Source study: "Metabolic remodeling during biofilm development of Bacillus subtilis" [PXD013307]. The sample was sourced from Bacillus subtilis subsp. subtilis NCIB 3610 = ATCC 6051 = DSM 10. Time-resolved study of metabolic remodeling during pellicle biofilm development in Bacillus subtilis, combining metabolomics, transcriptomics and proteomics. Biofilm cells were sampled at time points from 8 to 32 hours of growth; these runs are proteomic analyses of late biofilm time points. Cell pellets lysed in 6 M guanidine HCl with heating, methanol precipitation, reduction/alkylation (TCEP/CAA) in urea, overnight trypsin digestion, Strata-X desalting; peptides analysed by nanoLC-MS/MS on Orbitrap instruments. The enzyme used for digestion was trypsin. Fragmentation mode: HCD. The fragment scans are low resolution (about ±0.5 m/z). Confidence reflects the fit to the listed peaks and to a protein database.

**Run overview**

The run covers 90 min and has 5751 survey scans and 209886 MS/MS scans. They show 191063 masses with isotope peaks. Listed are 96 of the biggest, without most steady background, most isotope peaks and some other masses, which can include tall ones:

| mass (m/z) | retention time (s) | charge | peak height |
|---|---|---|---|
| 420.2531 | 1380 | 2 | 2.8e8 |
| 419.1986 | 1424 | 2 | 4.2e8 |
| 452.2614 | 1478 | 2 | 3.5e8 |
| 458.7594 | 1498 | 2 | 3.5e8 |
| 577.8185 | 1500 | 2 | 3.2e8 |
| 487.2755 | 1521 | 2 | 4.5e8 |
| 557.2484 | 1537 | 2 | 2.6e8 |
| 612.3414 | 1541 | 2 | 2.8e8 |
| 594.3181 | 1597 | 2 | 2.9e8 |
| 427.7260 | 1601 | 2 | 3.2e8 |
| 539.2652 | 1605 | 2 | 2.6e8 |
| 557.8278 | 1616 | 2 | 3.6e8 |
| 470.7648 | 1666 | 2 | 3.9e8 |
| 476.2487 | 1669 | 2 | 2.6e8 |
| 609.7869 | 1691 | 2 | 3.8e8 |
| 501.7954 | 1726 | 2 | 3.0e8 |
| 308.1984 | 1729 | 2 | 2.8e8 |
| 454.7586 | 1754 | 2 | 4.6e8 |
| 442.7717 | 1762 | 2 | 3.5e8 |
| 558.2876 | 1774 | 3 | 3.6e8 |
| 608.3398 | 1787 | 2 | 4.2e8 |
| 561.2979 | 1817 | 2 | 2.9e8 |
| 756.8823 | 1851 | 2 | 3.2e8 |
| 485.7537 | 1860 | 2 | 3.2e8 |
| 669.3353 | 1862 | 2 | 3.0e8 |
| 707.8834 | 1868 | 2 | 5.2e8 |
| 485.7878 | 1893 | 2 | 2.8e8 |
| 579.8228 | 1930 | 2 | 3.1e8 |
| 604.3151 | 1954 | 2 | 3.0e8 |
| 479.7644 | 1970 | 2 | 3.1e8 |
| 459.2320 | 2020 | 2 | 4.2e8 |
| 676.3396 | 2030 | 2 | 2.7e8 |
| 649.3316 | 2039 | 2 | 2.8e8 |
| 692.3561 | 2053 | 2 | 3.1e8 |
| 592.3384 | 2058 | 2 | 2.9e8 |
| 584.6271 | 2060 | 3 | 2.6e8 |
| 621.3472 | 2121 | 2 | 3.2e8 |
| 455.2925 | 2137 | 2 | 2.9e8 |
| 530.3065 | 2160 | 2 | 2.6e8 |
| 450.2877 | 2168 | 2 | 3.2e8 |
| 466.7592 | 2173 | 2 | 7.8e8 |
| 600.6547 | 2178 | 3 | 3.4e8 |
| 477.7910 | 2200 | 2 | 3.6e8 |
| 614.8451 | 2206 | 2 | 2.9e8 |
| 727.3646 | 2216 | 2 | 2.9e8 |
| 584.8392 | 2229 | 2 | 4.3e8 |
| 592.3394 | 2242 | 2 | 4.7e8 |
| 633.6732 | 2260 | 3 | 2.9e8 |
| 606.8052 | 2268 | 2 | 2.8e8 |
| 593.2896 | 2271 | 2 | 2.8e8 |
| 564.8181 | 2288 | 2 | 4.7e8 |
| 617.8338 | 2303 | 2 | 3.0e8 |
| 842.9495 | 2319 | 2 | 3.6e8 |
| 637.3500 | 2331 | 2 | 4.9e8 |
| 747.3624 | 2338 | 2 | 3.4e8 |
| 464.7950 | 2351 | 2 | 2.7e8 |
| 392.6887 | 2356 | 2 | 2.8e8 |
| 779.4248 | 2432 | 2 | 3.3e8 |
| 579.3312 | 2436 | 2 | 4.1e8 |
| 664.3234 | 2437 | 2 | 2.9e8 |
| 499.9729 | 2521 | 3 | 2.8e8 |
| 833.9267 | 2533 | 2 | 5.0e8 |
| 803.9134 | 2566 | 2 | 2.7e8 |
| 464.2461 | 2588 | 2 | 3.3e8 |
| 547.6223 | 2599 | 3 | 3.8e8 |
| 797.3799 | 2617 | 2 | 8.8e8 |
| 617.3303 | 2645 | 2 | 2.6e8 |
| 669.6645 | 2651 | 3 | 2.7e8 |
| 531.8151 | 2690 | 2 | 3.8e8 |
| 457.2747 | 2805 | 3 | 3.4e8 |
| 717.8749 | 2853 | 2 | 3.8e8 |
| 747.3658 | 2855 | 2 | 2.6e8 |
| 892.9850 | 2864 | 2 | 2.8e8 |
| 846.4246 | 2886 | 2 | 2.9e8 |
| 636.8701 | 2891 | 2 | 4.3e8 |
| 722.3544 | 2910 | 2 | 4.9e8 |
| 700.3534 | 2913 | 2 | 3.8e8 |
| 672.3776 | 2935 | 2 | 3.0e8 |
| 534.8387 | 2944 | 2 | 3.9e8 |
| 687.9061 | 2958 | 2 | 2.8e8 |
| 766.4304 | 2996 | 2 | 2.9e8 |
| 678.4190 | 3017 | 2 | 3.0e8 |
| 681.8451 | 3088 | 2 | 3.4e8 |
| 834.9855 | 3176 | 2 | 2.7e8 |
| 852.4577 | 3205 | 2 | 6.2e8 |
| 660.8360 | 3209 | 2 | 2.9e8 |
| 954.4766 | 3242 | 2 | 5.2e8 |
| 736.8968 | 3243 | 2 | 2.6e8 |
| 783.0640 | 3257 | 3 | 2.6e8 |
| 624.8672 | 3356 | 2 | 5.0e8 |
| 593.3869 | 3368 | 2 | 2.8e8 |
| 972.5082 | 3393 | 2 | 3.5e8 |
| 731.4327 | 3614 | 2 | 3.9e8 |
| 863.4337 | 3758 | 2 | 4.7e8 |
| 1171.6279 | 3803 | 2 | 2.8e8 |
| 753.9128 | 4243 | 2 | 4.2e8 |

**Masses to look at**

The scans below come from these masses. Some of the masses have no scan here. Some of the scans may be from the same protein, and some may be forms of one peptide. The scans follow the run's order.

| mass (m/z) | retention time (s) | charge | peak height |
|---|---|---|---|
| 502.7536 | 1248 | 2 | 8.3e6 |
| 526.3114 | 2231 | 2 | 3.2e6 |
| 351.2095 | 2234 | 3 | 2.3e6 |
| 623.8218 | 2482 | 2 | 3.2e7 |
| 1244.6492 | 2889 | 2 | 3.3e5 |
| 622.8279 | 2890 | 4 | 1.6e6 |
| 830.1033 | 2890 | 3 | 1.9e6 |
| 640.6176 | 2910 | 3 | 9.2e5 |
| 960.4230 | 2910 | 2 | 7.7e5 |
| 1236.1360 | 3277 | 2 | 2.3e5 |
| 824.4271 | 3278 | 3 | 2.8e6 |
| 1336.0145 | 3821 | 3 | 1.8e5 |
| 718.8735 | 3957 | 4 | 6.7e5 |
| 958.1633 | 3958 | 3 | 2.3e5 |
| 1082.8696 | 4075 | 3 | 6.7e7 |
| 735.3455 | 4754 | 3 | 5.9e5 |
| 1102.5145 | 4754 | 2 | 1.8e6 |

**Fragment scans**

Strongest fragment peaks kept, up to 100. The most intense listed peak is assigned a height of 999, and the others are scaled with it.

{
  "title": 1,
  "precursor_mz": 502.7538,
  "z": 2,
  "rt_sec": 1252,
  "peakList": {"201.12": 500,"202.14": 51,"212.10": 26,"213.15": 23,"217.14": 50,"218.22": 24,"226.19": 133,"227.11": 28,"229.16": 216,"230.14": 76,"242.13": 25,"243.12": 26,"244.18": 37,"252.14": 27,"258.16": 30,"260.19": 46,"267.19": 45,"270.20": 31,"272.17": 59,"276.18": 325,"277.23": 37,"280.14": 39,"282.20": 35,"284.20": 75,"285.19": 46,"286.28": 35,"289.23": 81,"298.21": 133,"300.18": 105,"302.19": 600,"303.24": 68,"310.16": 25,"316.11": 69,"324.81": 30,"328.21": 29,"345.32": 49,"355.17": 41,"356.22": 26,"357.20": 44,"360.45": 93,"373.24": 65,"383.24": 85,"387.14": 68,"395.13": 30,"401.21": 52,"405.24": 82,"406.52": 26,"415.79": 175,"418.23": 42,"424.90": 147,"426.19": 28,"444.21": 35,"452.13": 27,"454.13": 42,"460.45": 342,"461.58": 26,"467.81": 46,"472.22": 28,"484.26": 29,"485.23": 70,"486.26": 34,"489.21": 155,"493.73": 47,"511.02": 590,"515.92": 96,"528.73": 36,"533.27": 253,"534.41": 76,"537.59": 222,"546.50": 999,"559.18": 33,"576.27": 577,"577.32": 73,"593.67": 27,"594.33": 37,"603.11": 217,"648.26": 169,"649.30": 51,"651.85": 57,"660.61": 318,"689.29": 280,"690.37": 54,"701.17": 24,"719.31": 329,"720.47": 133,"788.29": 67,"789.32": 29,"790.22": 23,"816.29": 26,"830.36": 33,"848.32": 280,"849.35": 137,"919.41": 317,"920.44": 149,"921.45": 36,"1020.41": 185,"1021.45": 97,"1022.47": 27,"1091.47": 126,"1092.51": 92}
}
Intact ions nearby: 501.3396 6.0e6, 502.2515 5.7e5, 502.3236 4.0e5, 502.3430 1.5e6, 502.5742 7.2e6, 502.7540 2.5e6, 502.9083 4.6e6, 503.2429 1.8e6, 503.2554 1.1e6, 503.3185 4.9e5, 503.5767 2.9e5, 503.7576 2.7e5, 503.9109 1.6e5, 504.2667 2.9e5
Peak assignments: [(289.23, "y2 +NR"), (418.23, "y3 +E"), (489.21, "y4 +A"), (576.27, "y5 +S"), (689.29, "y6 +I"), (217.14, "b2 +ES"), (316.11, "b3 +V"), (830.36, "b8"), (472.22, "y4-NH3"), (298.21, "b3-H2O"), (577.32, "y5 13C"), (690.37, "y6 13C")]
Match: ESVISAENR (probable)
Source protein: 5-amino-6-(5-phospho-D-ribitylamino)uracil phosphatase YwtE (ywtE, P96741)

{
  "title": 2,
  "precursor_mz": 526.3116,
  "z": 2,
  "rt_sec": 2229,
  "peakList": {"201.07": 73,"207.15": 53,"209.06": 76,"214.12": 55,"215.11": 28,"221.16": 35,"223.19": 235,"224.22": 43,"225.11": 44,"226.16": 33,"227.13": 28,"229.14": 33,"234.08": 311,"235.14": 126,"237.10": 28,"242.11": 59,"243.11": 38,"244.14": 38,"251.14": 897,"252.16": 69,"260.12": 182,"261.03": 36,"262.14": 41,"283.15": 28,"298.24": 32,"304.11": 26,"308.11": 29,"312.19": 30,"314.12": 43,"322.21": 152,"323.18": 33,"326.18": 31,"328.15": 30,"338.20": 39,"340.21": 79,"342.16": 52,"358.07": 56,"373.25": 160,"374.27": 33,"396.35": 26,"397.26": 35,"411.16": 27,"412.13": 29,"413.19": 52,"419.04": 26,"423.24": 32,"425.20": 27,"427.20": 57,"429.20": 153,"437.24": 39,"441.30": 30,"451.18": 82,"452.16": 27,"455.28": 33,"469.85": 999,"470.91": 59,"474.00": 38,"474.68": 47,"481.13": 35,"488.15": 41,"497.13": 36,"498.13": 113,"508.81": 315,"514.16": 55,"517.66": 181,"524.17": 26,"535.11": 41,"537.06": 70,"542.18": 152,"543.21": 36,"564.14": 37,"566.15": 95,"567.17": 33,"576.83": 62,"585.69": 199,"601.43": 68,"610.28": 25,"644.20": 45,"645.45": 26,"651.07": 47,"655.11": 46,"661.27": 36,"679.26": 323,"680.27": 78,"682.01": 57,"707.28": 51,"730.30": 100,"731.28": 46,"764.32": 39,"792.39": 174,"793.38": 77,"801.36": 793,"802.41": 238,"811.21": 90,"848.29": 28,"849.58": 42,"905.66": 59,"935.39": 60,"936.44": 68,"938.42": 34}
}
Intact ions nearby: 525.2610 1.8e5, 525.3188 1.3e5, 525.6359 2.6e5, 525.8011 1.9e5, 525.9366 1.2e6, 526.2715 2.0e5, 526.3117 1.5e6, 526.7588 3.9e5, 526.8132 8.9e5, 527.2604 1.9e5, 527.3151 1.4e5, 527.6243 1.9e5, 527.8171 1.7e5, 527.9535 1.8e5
Peak assignments: [(260.12, "y2 +LK"), (373.25, "y3 +I"), (601.43, "y5 +LD"), (730.30, "y6 +E"), (801.36, "y7 +A"), (469.85, "y8++ +H"), (251.14, "b2 +LH"), (322.21, "b3 +A"), (451.18, "b4 +E"), (679.26, "b6 +LD"), (792.39, "b7 +I"), (242.11, "y2-H2O"), (304.11, "b3-H2O"), (661.27, "b6-H2O"), (223.19, "a2"), (374.27, "y3 13C"), (452.16, "b4 13C"), (680.27, "b6 13C"), (731.28, "y6 13C"), (793.38, "b7 13C"), (802.41, "y7 13C")]
Match: LHAELDILK (secure)
Source protein: 5-amino-6-(5-phospho-D-ribitylamino)uracil phosphatase YwtE (ywtE, P96741)

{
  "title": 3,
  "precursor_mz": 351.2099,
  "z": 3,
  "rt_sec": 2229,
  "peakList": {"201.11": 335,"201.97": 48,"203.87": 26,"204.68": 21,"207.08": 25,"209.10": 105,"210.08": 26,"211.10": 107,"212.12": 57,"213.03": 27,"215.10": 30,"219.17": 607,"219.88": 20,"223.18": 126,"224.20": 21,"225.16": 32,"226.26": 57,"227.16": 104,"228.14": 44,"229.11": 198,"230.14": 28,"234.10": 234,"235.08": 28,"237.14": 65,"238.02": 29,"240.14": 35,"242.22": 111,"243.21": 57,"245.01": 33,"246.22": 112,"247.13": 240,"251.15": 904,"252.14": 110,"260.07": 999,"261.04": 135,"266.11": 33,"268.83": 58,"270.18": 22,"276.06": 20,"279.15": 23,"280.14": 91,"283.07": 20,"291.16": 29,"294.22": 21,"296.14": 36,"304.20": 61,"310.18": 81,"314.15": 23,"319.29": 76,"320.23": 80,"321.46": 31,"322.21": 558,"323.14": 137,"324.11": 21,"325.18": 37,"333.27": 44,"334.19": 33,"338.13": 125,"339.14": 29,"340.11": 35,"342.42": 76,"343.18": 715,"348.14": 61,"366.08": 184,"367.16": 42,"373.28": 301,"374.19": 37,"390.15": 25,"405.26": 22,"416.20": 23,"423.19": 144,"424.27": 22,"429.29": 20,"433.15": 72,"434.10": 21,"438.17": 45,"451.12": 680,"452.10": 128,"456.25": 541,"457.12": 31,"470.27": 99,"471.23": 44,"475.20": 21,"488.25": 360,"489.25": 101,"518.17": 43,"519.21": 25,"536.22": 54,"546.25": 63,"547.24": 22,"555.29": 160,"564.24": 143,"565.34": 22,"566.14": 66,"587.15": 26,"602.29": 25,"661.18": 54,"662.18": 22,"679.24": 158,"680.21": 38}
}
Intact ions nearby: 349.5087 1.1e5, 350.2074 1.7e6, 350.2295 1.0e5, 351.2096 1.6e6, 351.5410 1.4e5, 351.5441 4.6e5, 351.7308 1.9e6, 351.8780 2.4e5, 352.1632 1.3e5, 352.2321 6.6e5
Same neutral mass as scan 2, at another charge and at about the same time. Recurring here: scan 2's b2, b3, b4, b6, y2 and y3.
Peak assignments: [(260.07, "y2 +LK"), (373.28, "y3 +I"), (488.25, "y4 +D"), (366.08, "y6++ +EL"), (251.15, "b2 +LH"), (322.21, "b3 +A"), (451.12, "b4 +E"), (564.24, "b5 +L"), (679.24, "b6 +D"), (242.22, "y2-H2O"), (223.18, "a2"), (374.19, "y3 13C"), (452.10, "b4 13C"), (489.25, "y4 13C"), (565.34, "b5 13C"), (680.21, "b6 13C")]
Match: LHAELDILK (secure)
Source protein: 5-amino-6-(5-phospho-D-ribitylamino)uracil phosphatase YwtE (ywtE, P96741)

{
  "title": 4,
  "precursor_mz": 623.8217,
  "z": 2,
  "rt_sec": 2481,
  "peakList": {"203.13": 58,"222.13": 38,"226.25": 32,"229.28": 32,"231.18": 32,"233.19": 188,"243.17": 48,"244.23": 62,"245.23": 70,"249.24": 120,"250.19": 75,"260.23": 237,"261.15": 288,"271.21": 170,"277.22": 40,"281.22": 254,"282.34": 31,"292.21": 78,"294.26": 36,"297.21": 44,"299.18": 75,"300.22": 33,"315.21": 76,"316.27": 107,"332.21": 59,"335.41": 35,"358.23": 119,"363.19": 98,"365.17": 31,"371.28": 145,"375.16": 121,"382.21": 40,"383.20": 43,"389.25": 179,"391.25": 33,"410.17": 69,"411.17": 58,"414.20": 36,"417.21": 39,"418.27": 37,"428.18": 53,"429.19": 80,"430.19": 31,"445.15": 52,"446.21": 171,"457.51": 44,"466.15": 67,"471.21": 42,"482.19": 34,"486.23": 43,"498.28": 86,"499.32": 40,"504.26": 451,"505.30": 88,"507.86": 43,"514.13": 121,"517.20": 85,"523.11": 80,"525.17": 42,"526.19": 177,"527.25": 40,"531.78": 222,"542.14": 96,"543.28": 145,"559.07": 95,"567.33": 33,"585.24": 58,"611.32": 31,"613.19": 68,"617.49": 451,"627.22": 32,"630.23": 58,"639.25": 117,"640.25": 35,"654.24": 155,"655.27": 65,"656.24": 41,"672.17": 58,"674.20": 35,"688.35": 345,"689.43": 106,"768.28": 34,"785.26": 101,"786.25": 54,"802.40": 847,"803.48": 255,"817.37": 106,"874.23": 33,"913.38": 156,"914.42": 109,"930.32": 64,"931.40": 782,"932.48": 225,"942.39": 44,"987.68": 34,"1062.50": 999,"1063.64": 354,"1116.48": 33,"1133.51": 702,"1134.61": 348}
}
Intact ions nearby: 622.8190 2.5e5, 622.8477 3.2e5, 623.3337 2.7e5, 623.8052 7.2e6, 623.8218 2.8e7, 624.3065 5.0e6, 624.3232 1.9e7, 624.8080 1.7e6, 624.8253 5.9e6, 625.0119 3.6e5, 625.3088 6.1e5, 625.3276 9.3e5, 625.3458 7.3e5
Peak assignments: [(260.23, "y2 +LK"), (389.25, "y3 +E"), (504.26, "y4 +D"), (617.49, "y5 +I"), (688.35, "y6 +A"), (802.40, "y7 +N"), (931.40, "y8 +E"), (1062.50, "y9 +M"), (531.78, "y9++"), (1133.51, "y10 +A"), (316.27, "b3 +IAM"), (445.15, "b4 +E"), (630.23, "b6 +NA"), (243.17, "y2-NH3"), (371.28, "y3-H2O"), (486.23, "y4-H2O"), (1116.48, "y10-NH3"), (542.14, "b5-NH3"), (613.19, "b6-NH3"), (417.21, "a4"), (505.30, "y4 13C"), (689.43, "y6 13C"), (803.48, "y7 13C"), (932.48, "y8 13C"), (1063.64, "y9 13C"), (1134.61, "y10 13C")]
Match: IAMENAIDELK (secure)
Source protein: 5-amino-6-(5-phospho-D-ribitylamino)uracil phosphatase YwtE (ywtE, P96741)

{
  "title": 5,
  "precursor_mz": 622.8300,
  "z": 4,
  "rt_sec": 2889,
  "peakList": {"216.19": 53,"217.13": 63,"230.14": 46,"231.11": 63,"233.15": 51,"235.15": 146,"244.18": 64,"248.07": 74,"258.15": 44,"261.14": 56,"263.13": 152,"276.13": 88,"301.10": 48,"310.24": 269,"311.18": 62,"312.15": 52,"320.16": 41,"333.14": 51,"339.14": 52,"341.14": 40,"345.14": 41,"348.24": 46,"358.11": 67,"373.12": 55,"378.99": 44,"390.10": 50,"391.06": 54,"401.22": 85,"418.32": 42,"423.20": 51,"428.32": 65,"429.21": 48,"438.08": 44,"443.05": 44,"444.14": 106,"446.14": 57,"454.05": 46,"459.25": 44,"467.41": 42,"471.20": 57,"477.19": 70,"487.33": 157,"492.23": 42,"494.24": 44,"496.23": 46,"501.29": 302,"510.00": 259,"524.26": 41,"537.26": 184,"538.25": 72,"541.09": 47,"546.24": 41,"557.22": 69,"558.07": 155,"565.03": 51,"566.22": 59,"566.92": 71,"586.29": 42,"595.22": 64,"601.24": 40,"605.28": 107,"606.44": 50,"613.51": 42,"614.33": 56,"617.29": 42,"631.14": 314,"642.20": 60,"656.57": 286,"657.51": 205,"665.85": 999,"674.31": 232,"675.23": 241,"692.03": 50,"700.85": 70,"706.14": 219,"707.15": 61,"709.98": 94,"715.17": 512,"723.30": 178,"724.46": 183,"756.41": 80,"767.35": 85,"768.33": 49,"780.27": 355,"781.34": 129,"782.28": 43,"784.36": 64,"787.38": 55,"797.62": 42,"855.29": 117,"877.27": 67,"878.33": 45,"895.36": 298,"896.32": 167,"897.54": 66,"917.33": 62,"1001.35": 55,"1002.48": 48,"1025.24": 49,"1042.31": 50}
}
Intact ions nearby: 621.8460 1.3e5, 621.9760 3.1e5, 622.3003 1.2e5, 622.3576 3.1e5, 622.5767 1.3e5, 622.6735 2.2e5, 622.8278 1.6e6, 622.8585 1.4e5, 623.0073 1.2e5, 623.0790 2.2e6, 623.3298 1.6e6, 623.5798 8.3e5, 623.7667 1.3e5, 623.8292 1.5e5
Peak assignments: [(310.24, "y2 +YK"), (423.20, "y3 +I"), (537.26, "y4 +N"), (723.30, "y6 +GE"), (780.27, "y7 +G"), (895.36, "y8 +D"), (276.13, "b2 +QF"), (333.14, "b3 +G"), (446.14, "b4 +I"), (784.36, "b7 +KPI"), (510.00, "b9++ +PH"), (631.14, "b11++ +IE"), (674.31, "b12++ +S"), (855.29, "b15++ +VFD"), (767.35, "b7-NH3"), (248.07, "a2"), (756.41, "a7"), (665.85, "b12-H2O++ or b12-NH3++"), (538.25, "y4 13C"), (768.33, "b7-NH3 13C"), (781.34, "y7 13C"), (896.32, "y8 13C")]
Match: QFGIKPIPHIESVFDGGENIYK (secure)
Source protein: 5-amino-6-(5-phospho-D-ribitylamino)uracil phosphatase YwtE (ywtE, P96741)

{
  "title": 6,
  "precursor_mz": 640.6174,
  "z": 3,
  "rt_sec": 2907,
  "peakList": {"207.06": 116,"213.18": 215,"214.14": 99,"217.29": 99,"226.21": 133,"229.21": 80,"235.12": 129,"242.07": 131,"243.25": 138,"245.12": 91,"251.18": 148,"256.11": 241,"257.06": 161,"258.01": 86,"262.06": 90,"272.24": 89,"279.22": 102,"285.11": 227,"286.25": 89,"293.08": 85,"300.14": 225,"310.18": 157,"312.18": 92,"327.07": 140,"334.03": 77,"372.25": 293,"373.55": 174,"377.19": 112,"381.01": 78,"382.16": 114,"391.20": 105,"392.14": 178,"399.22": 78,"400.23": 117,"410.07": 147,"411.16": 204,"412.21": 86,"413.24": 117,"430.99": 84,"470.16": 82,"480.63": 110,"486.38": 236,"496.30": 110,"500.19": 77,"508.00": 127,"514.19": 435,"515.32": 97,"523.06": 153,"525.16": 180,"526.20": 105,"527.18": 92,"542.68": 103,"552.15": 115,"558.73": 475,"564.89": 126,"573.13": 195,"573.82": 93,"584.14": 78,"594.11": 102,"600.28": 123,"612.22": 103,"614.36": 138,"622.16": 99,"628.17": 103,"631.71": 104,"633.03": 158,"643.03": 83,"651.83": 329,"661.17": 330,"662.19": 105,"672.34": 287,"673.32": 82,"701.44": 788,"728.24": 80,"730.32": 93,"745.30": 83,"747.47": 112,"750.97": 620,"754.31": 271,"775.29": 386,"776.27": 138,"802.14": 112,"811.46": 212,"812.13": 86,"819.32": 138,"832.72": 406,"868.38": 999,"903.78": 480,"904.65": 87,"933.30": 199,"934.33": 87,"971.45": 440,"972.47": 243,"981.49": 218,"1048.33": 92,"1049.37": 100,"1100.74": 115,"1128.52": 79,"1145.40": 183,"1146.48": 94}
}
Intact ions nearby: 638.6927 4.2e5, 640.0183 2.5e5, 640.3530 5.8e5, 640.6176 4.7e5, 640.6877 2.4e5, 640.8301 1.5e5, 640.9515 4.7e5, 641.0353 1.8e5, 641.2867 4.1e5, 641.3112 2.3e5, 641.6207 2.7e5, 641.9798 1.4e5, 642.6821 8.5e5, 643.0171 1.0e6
Peak assignments: [(310.18, "y2 +YK"), (411.16, "y3 +T"), (525.16, "y4 +N"), (672.34, "y5 +F"), (819.32, "y6 +F"), (285.11, "b2 +HF"), (400.23, "b3 +D"), (229.21, "b4++ +G"), (514.19, "b5 +G"), (661.17, "b6 +F"), (775.29, "b7 +N"), (293.08, "y2-NH3"), (1128.52, "y9-NH3"), (382.16, "b3-H2O"), (515.32, "b5 13C"), (662.19, "b6 13C"), (673.32, "y5 13C"), (776.27, "b7 13C")]
Match: HFDGGFNPDNFFNTYK (secure)
Source protein: SPbeta prophage-derived uncharacterized membrane protein YomJ (yomJ, O31975)

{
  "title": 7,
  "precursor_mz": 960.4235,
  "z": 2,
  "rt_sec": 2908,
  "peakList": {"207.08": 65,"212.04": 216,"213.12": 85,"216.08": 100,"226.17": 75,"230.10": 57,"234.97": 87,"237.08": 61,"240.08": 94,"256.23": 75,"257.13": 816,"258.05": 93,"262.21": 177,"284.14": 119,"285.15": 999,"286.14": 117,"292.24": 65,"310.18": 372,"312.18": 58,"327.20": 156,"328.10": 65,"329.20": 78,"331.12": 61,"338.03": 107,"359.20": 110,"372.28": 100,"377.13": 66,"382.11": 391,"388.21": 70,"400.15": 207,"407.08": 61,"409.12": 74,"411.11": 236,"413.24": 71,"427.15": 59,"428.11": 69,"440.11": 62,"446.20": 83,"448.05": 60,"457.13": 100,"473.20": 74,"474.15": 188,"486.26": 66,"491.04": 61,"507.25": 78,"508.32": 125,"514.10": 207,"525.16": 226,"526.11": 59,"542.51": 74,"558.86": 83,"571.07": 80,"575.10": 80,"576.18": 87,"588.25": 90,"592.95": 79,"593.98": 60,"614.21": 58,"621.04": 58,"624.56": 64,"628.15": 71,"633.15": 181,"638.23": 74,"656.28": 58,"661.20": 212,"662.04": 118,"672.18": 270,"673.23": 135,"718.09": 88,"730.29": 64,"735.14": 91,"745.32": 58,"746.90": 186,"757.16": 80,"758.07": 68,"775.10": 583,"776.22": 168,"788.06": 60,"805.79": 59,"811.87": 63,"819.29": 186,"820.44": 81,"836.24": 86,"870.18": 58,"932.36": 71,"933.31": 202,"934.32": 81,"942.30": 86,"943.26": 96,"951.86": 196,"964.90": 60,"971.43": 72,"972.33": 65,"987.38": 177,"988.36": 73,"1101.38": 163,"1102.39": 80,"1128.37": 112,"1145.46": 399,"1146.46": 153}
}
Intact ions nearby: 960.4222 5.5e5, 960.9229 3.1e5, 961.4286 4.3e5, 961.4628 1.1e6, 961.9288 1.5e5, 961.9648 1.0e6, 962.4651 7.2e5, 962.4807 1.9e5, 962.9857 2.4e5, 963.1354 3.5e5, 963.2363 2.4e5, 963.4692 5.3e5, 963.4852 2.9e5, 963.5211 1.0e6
Same neutral mass as scan 6, at another charge and at about the same time. The peaks in common include that scan's b5, b6, b7, y2, y3, y4, y5 and y6.
Peak assignments: [(310.18, "y2 +YK"), (411.11, "y3 +T"), (525.16, "y4 +N"), (672.18, "y5 +F"), (819.29, "y6 +F"), (933.31, "y7 +N"), (1145.46, "y9 +PD"), (285.15, "b2 +HF"), (400.15, "b3 +D"), (457.13, "b4 +G"), (514.10, "b5 +G"), (661.20, "b6 +F"), (775.10, "b7 +N"), (987.38, "b9 +PD"), (1101.38, "b10 +N"), (507.25, "y4-H2O"), (1128.37, "y9-NH3"), (382.11, "b3-H2O"), (757.16, "b7-H2O"), (257.13, "a2"), (633.15, "a6"), (526.11, "y4 13C"), (662.04, "b6 13C"), (673.23, "y5 13C"), (776.22, "b7 13C"), (820.44, "y6 13C"), (934.32, "y7 13C"), (988.36, "b9 13C"), (1102.39, "b10 13C"), (1146.46, "y9 13C")]
Match: HFDGGFNPDNFFNTYK (secure)
Source protein: SPbeta prophage-derived uncharacterized membrane protein YomJ (yomJ, O31975)

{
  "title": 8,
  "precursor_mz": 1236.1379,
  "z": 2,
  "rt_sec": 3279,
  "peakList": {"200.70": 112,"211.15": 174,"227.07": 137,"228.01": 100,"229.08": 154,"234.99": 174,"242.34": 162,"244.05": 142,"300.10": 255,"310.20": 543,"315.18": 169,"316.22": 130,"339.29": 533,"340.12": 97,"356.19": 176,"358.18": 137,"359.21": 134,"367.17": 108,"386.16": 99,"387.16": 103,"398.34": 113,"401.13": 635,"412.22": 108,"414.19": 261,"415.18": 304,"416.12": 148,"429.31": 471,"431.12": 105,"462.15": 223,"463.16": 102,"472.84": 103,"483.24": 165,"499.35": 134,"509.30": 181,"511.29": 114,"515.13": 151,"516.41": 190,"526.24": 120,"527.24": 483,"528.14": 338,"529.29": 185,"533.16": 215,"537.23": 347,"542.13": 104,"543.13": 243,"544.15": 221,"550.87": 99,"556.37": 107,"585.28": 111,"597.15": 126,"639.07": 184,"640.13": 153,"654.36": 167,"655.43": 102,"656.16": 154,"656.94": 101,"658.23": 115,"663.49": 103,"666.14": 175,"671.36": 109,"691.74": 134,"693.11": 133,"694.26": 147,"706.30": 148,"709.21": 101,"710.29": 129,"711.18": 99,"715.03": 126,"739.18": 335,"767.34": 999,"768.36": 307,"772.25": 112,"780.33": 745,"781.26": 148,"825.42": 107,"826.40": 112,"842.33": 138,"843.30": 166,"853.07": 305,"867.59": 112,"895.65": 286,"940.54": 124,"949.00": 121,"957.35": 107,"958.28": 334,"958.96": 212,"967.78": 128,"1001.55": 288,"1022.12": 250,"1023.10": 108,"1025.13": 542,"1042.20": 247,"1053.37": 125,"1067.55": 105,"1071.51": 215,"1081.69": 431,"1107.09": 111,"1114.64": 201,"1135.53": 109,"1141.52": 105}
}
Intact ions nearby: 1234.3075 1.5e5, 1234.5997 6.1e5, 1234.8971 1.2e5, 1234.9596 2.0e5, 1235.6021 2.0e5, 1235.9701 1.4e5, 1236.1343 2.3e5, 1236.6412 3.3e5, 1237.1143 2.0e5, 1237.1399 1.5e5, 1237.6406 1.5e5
Compared with scan 5, this peptide measures about 17.03 Da lighter. Recurring here: that scan's y2, y4 and y7. Moved by the same mass: scan 5's b4 to 429.31, b7 to 767.34.
Peak assignments: [(310.20, "y2 +YK"), (537.23, "y4 +NI"), (780.33, "y7 +GGE"), (1141.52, "y10 +VFD"), (853.07, "y15++"), (958.28, "y17++ +PI"), (429.31, "b4"), (654.36, "b6 +KP"), (767.34, "b7 +I"), (1001.55, "b9 +PH"), (1114.64, "b10 +I"), (1025.13, "b19++"), (1081.69, "b20++ +I"), (412.22, "b4-NH3"), (768.36, "b7 13C"), (781.26, "y7 13C")]
Match: (-17.03)-QFGIKPIPHIESVFDGGENIYK (secure)
Source protein: 5-amino-6-(5-phospho-D-ribitylamino)uracil phosphatase YwtE (ywtE, P96741)

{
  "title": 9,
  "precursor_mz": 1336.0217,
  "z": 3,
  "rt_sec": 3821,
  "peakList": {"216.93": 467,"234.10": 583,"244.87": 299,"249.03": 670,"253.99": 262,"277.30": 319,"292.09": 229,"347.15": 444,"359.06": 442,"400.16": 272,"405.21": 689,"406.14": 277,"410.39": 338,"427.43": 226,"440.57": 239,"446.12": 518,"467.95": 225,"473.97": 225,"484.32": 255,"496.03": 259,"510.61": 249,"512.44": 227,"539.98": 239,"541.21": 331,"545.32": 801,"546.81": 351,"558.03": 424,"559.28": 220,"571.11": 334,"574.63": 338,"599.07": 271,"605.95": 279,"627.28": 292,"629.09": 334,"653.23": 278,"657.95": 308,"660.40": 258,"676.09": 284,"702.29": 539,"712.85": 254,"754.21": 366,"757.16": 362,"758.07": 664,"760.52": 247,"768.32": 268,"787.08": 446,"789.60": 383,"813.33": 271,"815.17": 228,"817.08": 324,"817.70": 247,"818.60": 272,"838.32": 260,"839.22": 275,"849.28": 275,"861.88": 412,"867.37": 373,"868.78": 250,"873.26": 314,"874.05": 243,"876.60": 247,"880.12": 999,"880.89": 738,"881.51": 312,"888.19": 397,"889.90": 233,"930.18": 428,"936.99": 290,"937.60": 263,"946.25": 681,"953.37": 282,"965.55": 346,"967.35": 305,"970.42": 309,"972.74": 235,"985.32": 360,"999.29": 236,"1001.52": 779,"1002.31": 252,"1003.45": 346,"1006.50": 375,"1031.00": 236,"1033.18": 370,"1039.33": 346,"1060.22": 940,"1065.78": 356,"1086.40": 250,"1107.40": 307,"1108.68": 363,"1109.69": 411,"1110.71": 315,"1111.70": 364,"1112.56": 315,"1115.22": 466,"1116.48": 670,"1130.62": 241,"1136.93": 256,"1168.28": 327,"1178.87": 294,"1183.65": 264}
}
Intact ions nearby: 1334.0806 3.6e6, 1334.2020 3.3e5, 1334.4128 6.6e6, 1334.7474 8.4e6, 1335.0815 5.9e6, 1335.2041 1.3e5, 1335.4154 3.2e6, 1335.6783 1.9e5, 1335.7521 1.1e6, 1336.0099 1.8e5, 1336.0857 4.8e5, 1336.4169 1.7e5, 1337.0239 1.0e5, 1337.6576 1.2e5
Peak assignments: [(234.10, "y2 +SK"), (347.15, "y3 +I"), (702.29, "y6 +NQI"), (1001.52, "y9 +ALD"), (936.99, "y17++"), (405.21, "b3 +IYQ"), (760.52, "b6 +LNK"), (838.32, "b13++"), (1168.28, "b19++"), (249.03, "a2")]
Match: IYQLNKDEHIEEYTIPFSNVIESEIALDNQIISK (secure)
Source protein: SPbeta prophage-derived uncharacterized membrane protein YomJ (yomJ, O31975)

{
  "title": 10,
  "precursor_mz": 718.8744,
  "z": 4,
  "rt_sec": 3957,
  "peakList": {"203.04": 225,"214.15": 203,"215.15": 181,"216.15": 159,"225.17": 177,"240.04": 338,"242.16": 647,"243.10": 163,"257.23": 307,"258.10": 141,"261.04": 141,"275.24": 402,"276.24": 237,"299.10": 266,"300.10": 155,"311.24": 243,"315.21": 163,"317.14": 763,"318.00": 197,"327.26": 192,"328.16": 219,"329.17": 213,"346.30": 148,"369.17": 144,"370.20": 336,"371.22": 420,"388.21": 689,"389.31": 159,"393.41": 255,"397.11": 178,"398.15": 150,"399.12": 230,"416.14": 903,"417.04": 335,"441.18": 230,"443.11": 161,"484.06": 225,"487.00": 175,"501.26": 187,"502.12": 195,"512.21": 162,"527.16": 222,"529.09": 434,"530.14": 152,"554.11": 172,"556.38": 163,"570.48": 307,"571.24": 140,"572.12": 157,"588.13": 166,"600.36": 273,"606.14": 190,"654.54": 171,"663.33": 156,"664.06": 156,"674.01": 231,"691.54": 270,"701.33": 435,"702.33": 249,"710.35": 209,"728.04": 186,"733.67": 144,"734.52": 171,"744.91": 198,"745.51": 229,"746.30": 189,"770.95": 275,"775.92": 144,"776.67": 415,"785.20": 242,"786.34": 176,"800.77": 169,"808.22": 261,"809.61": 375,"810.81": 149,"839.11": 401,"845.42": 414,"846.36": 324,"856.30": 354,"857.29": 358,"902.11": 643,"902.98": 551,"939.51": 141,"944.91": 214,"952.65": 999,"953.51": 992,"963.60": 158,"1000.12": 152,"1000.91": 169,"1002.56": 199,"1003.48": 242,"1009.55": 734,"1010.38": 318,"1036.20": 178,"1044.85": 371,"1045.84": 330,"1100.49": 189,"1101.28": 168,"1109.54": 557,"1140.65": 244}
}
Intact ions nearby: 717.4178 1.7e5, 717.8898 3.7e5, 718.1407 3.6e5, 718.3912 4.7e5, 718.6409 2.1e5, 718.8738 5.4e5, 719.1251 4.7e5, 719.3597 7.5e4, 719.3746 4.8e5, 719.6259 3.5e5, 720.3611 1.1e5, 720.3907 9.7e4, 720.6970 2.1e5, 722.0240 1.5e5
Peak assignments: [(275.24, "y2 +KK"), (388.21, "y3 +I"), (501.26, "y4 +I"), (600.36, "y5 +V"), (1002.56, "y9"), (570.48, "y10++ +H"), (744.91, "y12++ +YW"), (809.61, "y13++ +E"), (845.42, "y14++ +A"), (902.11, "y15++ +N"), (952.65, "y16++ +T"), (1044.85, "y18++ +AL"), (203.04, "b2 +DS"), (317.14, "b3 +N"), (416.14, "b4 +V"), (529.09, "b5 +I"), (785.20, "b7 +QQ"), (856.30, "b8 +A"), (257.23, "y2-H2O"), (370.20, "y3-H2O"), (299.10, "b3-H2O"), (399.12, "b4-NH3"), (512.21, "b5-NH3"), (389.31, "y3 13C"), (417.04, "b4 13C"), (530.14, "b5 13C")]
Match: DSNVIQQALTNAEYWHGVMDVIIKK (secure)
Source protein: SPbeta prophage-derived uncharacterized membrane protein YomJ (yomJ, O31975)

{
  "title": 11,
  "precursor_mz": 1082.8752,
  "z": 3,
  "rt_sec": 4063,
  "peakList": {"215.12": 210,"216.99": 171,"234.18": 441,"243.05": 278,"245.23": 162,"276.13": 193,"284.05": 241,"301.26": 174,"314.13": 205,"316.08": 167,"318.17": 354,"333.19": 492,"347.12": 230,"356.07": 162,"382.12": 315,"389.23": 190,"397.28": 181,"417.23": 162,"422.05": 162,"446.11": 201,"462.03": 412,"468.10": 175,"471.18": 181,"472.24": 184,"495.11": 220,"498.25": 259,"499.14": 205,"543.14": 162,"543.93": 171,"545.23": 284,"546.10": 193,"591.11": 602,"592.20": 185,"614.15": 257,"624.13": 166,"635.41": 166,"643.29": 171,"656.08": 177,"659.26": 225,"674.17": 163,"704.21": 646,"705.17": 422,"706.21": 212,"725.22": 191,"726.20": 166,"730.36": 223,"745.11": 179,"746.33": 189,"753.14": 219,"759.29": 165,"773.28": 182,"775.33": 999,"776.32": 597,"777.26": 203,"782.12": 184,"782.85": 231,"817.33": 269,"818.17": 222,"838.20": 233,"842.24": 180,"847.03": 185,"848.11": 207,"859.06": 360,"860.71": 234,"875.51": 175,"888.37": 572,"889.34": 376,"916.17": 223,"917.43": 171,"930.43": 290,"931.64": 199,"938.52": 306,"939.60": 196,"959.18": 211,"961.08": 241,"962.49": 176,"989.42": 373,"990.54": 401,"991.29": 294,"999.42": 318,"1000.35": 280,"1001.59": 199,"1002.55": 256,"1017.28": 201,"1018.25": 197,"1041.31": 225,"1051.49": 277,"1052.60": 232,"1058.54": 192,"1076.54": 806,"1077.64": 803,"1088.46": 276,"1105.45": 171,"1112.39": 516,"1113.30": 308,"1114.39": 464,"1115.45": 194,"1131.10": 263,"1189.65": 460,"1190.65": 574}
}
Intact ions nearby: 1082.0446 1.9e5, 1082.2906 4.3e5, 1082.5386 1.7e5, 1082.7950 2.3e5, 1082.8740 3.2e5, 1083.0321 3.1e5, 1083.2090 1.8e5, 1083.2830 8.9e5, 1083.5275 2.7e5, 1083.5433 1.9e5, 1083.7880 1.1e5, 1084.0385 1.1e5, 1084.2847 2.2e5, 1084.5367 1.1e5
Peak assignments: [(234.18, "y2 +SK"), (347.12, "y3 +I"), (817.33, "y7"), (930.43, "y8 +L"), (1114.39, "y10 +IA"), (382.12, "b3 +DEH"), (495.11, "b4 +I"), (624.13, "b5 +E"), (753.14, "b6 +E"), (1017.28, "b8 +YT"), (838.20, "b14++"), (959.18, "b16++ +IE"), (1002.55, "b17++ +S"), (999.42, "b8-H2O"), (216.99, "a2 or y2-NH3"), (1115.45, "y10 13C")]
Match: DEHIEEYTIPFSNVIESEIALDNQIISK (secure)
Source protein: SPbeta prophage-derived uncharacterized membrane protein YomJ (yomJ, O31975)

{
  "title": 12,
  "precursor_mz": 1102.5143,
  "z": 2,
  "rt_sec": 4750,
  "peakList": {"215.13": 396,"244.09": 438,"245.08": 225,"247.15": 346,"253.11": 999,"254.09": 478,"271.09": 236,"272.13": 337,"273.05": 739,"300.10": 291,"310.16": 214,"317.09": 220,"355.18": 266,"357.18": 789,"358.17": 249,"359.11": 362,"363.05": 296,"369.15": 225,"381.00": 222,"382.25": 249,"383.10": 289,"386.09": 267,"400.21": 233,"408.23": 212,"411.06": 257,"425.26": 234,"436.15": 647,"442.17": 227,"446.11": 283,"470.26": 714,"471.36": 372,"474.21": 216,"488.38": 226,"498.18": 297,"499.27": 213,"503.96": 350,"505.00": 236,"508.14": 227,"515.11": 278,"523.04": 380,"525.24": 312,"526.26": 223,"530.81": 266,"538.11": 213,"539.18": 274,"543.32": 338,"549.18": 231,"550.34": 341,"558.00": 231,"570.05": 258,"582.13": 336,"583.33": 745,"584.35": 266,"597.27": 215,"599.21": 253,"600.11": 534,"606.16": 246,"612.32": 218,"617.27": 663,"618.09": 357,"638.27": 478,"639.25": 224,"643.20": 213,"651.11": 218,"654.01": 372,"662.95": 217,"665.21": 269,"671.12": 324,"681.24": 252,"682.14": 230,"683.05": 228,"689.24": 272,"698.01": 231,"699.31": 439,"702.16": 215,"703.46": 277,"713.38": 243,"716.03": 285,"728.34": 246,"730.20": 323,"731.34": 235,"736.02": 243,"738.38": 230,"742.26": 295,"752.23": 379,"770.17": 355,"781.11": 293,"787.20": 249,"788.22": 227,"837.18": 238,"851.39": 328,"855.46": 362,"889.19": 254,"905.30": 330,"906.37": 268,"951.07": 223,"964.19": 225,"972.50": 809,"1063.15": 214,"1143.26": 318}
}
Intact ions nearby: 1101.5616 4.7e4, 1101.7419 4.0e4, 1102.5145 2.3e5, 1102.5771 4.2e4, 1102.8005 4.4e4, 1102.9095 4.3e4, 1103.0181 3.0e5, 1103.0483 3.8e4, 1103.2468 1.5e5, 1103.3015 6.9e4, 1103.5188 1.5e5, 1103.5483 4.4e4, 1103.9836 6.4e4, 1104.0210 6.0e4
Peak assignments: [(253.11, "y2 +YA"), (381.00, "y3 +Q"), (525.24, "y5 +SG"), (638.27, "y6 +L"), (317.09, "b3 +SND"), (446.11, "b4 +E"), (617.27, "b6 +NG"), (787.20, "b8 +VA"), (300.10, "b3-NH3"), (599.21, "b6-H2O"), (600.11, "b6-NH3"), (699.31, "b7-NH3"), (618.09, "b6 13C"), (639.25, "y6 13C")]
Match: SNDENGVAYFIDQLLSGQYA (probable)
Source protein: 5-amino-6-(5-phospho-D-ribitylamino)uracil phosphatase YwtE (ywtE, P96741)

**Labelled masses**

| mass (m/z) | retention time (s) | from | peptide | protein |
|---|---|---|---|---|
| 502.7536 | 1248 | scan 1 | ESVISAENR | ywtE |
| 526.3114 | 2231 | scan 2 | LHAELDILK | ywtE |
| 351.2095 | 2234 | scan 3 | LHAELDILK | ywtE |
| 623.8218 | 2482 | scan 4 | IAMENAIDELK | ywtE |
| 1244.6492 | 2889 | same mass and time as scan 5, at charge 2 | QFGIKPIPHIESVFDGGENIYK | ywtE |
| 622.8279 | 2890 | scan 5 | QFGIKPIPHIESVFDGGENIYK | ywtE |
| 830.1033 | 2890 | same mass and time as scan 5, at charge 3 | QFGIKPIPHIESVFDGGENIYK | ywtE |
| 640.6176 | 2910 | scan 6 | HFDGGFNPDNFFNTYK | yomJ |
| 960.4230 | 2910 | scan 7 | HFDGGFNPDNFFNTYK | yomJ |
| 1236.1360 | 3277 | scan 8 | (-17.03)-QFGIKPIPHIESVFDGGENIYK | ywtE |
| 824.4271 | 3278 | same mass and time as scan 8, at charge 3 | (-17.03)-QFGIKPIPHIESVFDGGENIYK | ywtE |
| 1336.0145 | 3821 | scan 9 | IYQLNKDEHIEEYTIPFSNVIESEIALDNQIISK | yomJ |
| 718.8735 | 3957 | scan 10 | DSNVIQQALTNAEYWHGVMDVIIKK | yomJ |
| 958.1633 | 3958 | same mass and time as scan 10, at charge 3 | DSNVIQQALTNAEYWHGVMDVIIKK | yomJ |
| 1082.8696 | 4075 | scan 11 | DEHIEEYTIPFSNVIESEIALDNQIISK | yomJ |
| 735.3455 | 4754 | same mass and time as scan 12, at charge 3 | SNDENGVAYFIDQLLSGQYA | ywtE |
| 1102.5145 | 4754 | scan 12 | SNDENGVAYFIDQLLSGQYA | ywtE |

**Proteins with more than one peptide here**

- Scans 1, 2, 3, 4, 5, 8 and 12: 5 peptides of 5-amino-6-(5-phospho-D-ribitylamino)uracil phosphatase YwtE (ywtE, P96741). These scans cover residues 16-24, 117-125, 146-167, 248-258 and 267-286 of its 286 residues.
- Scans 6, 7, 9, 10 and 11: 4 peptides of SPbeta prophage-derived uncharacterized membrane protein YomJ (yomJ, O31975). These scans cover residues 64-79, 93-126 and 197-221 of its 227 residues.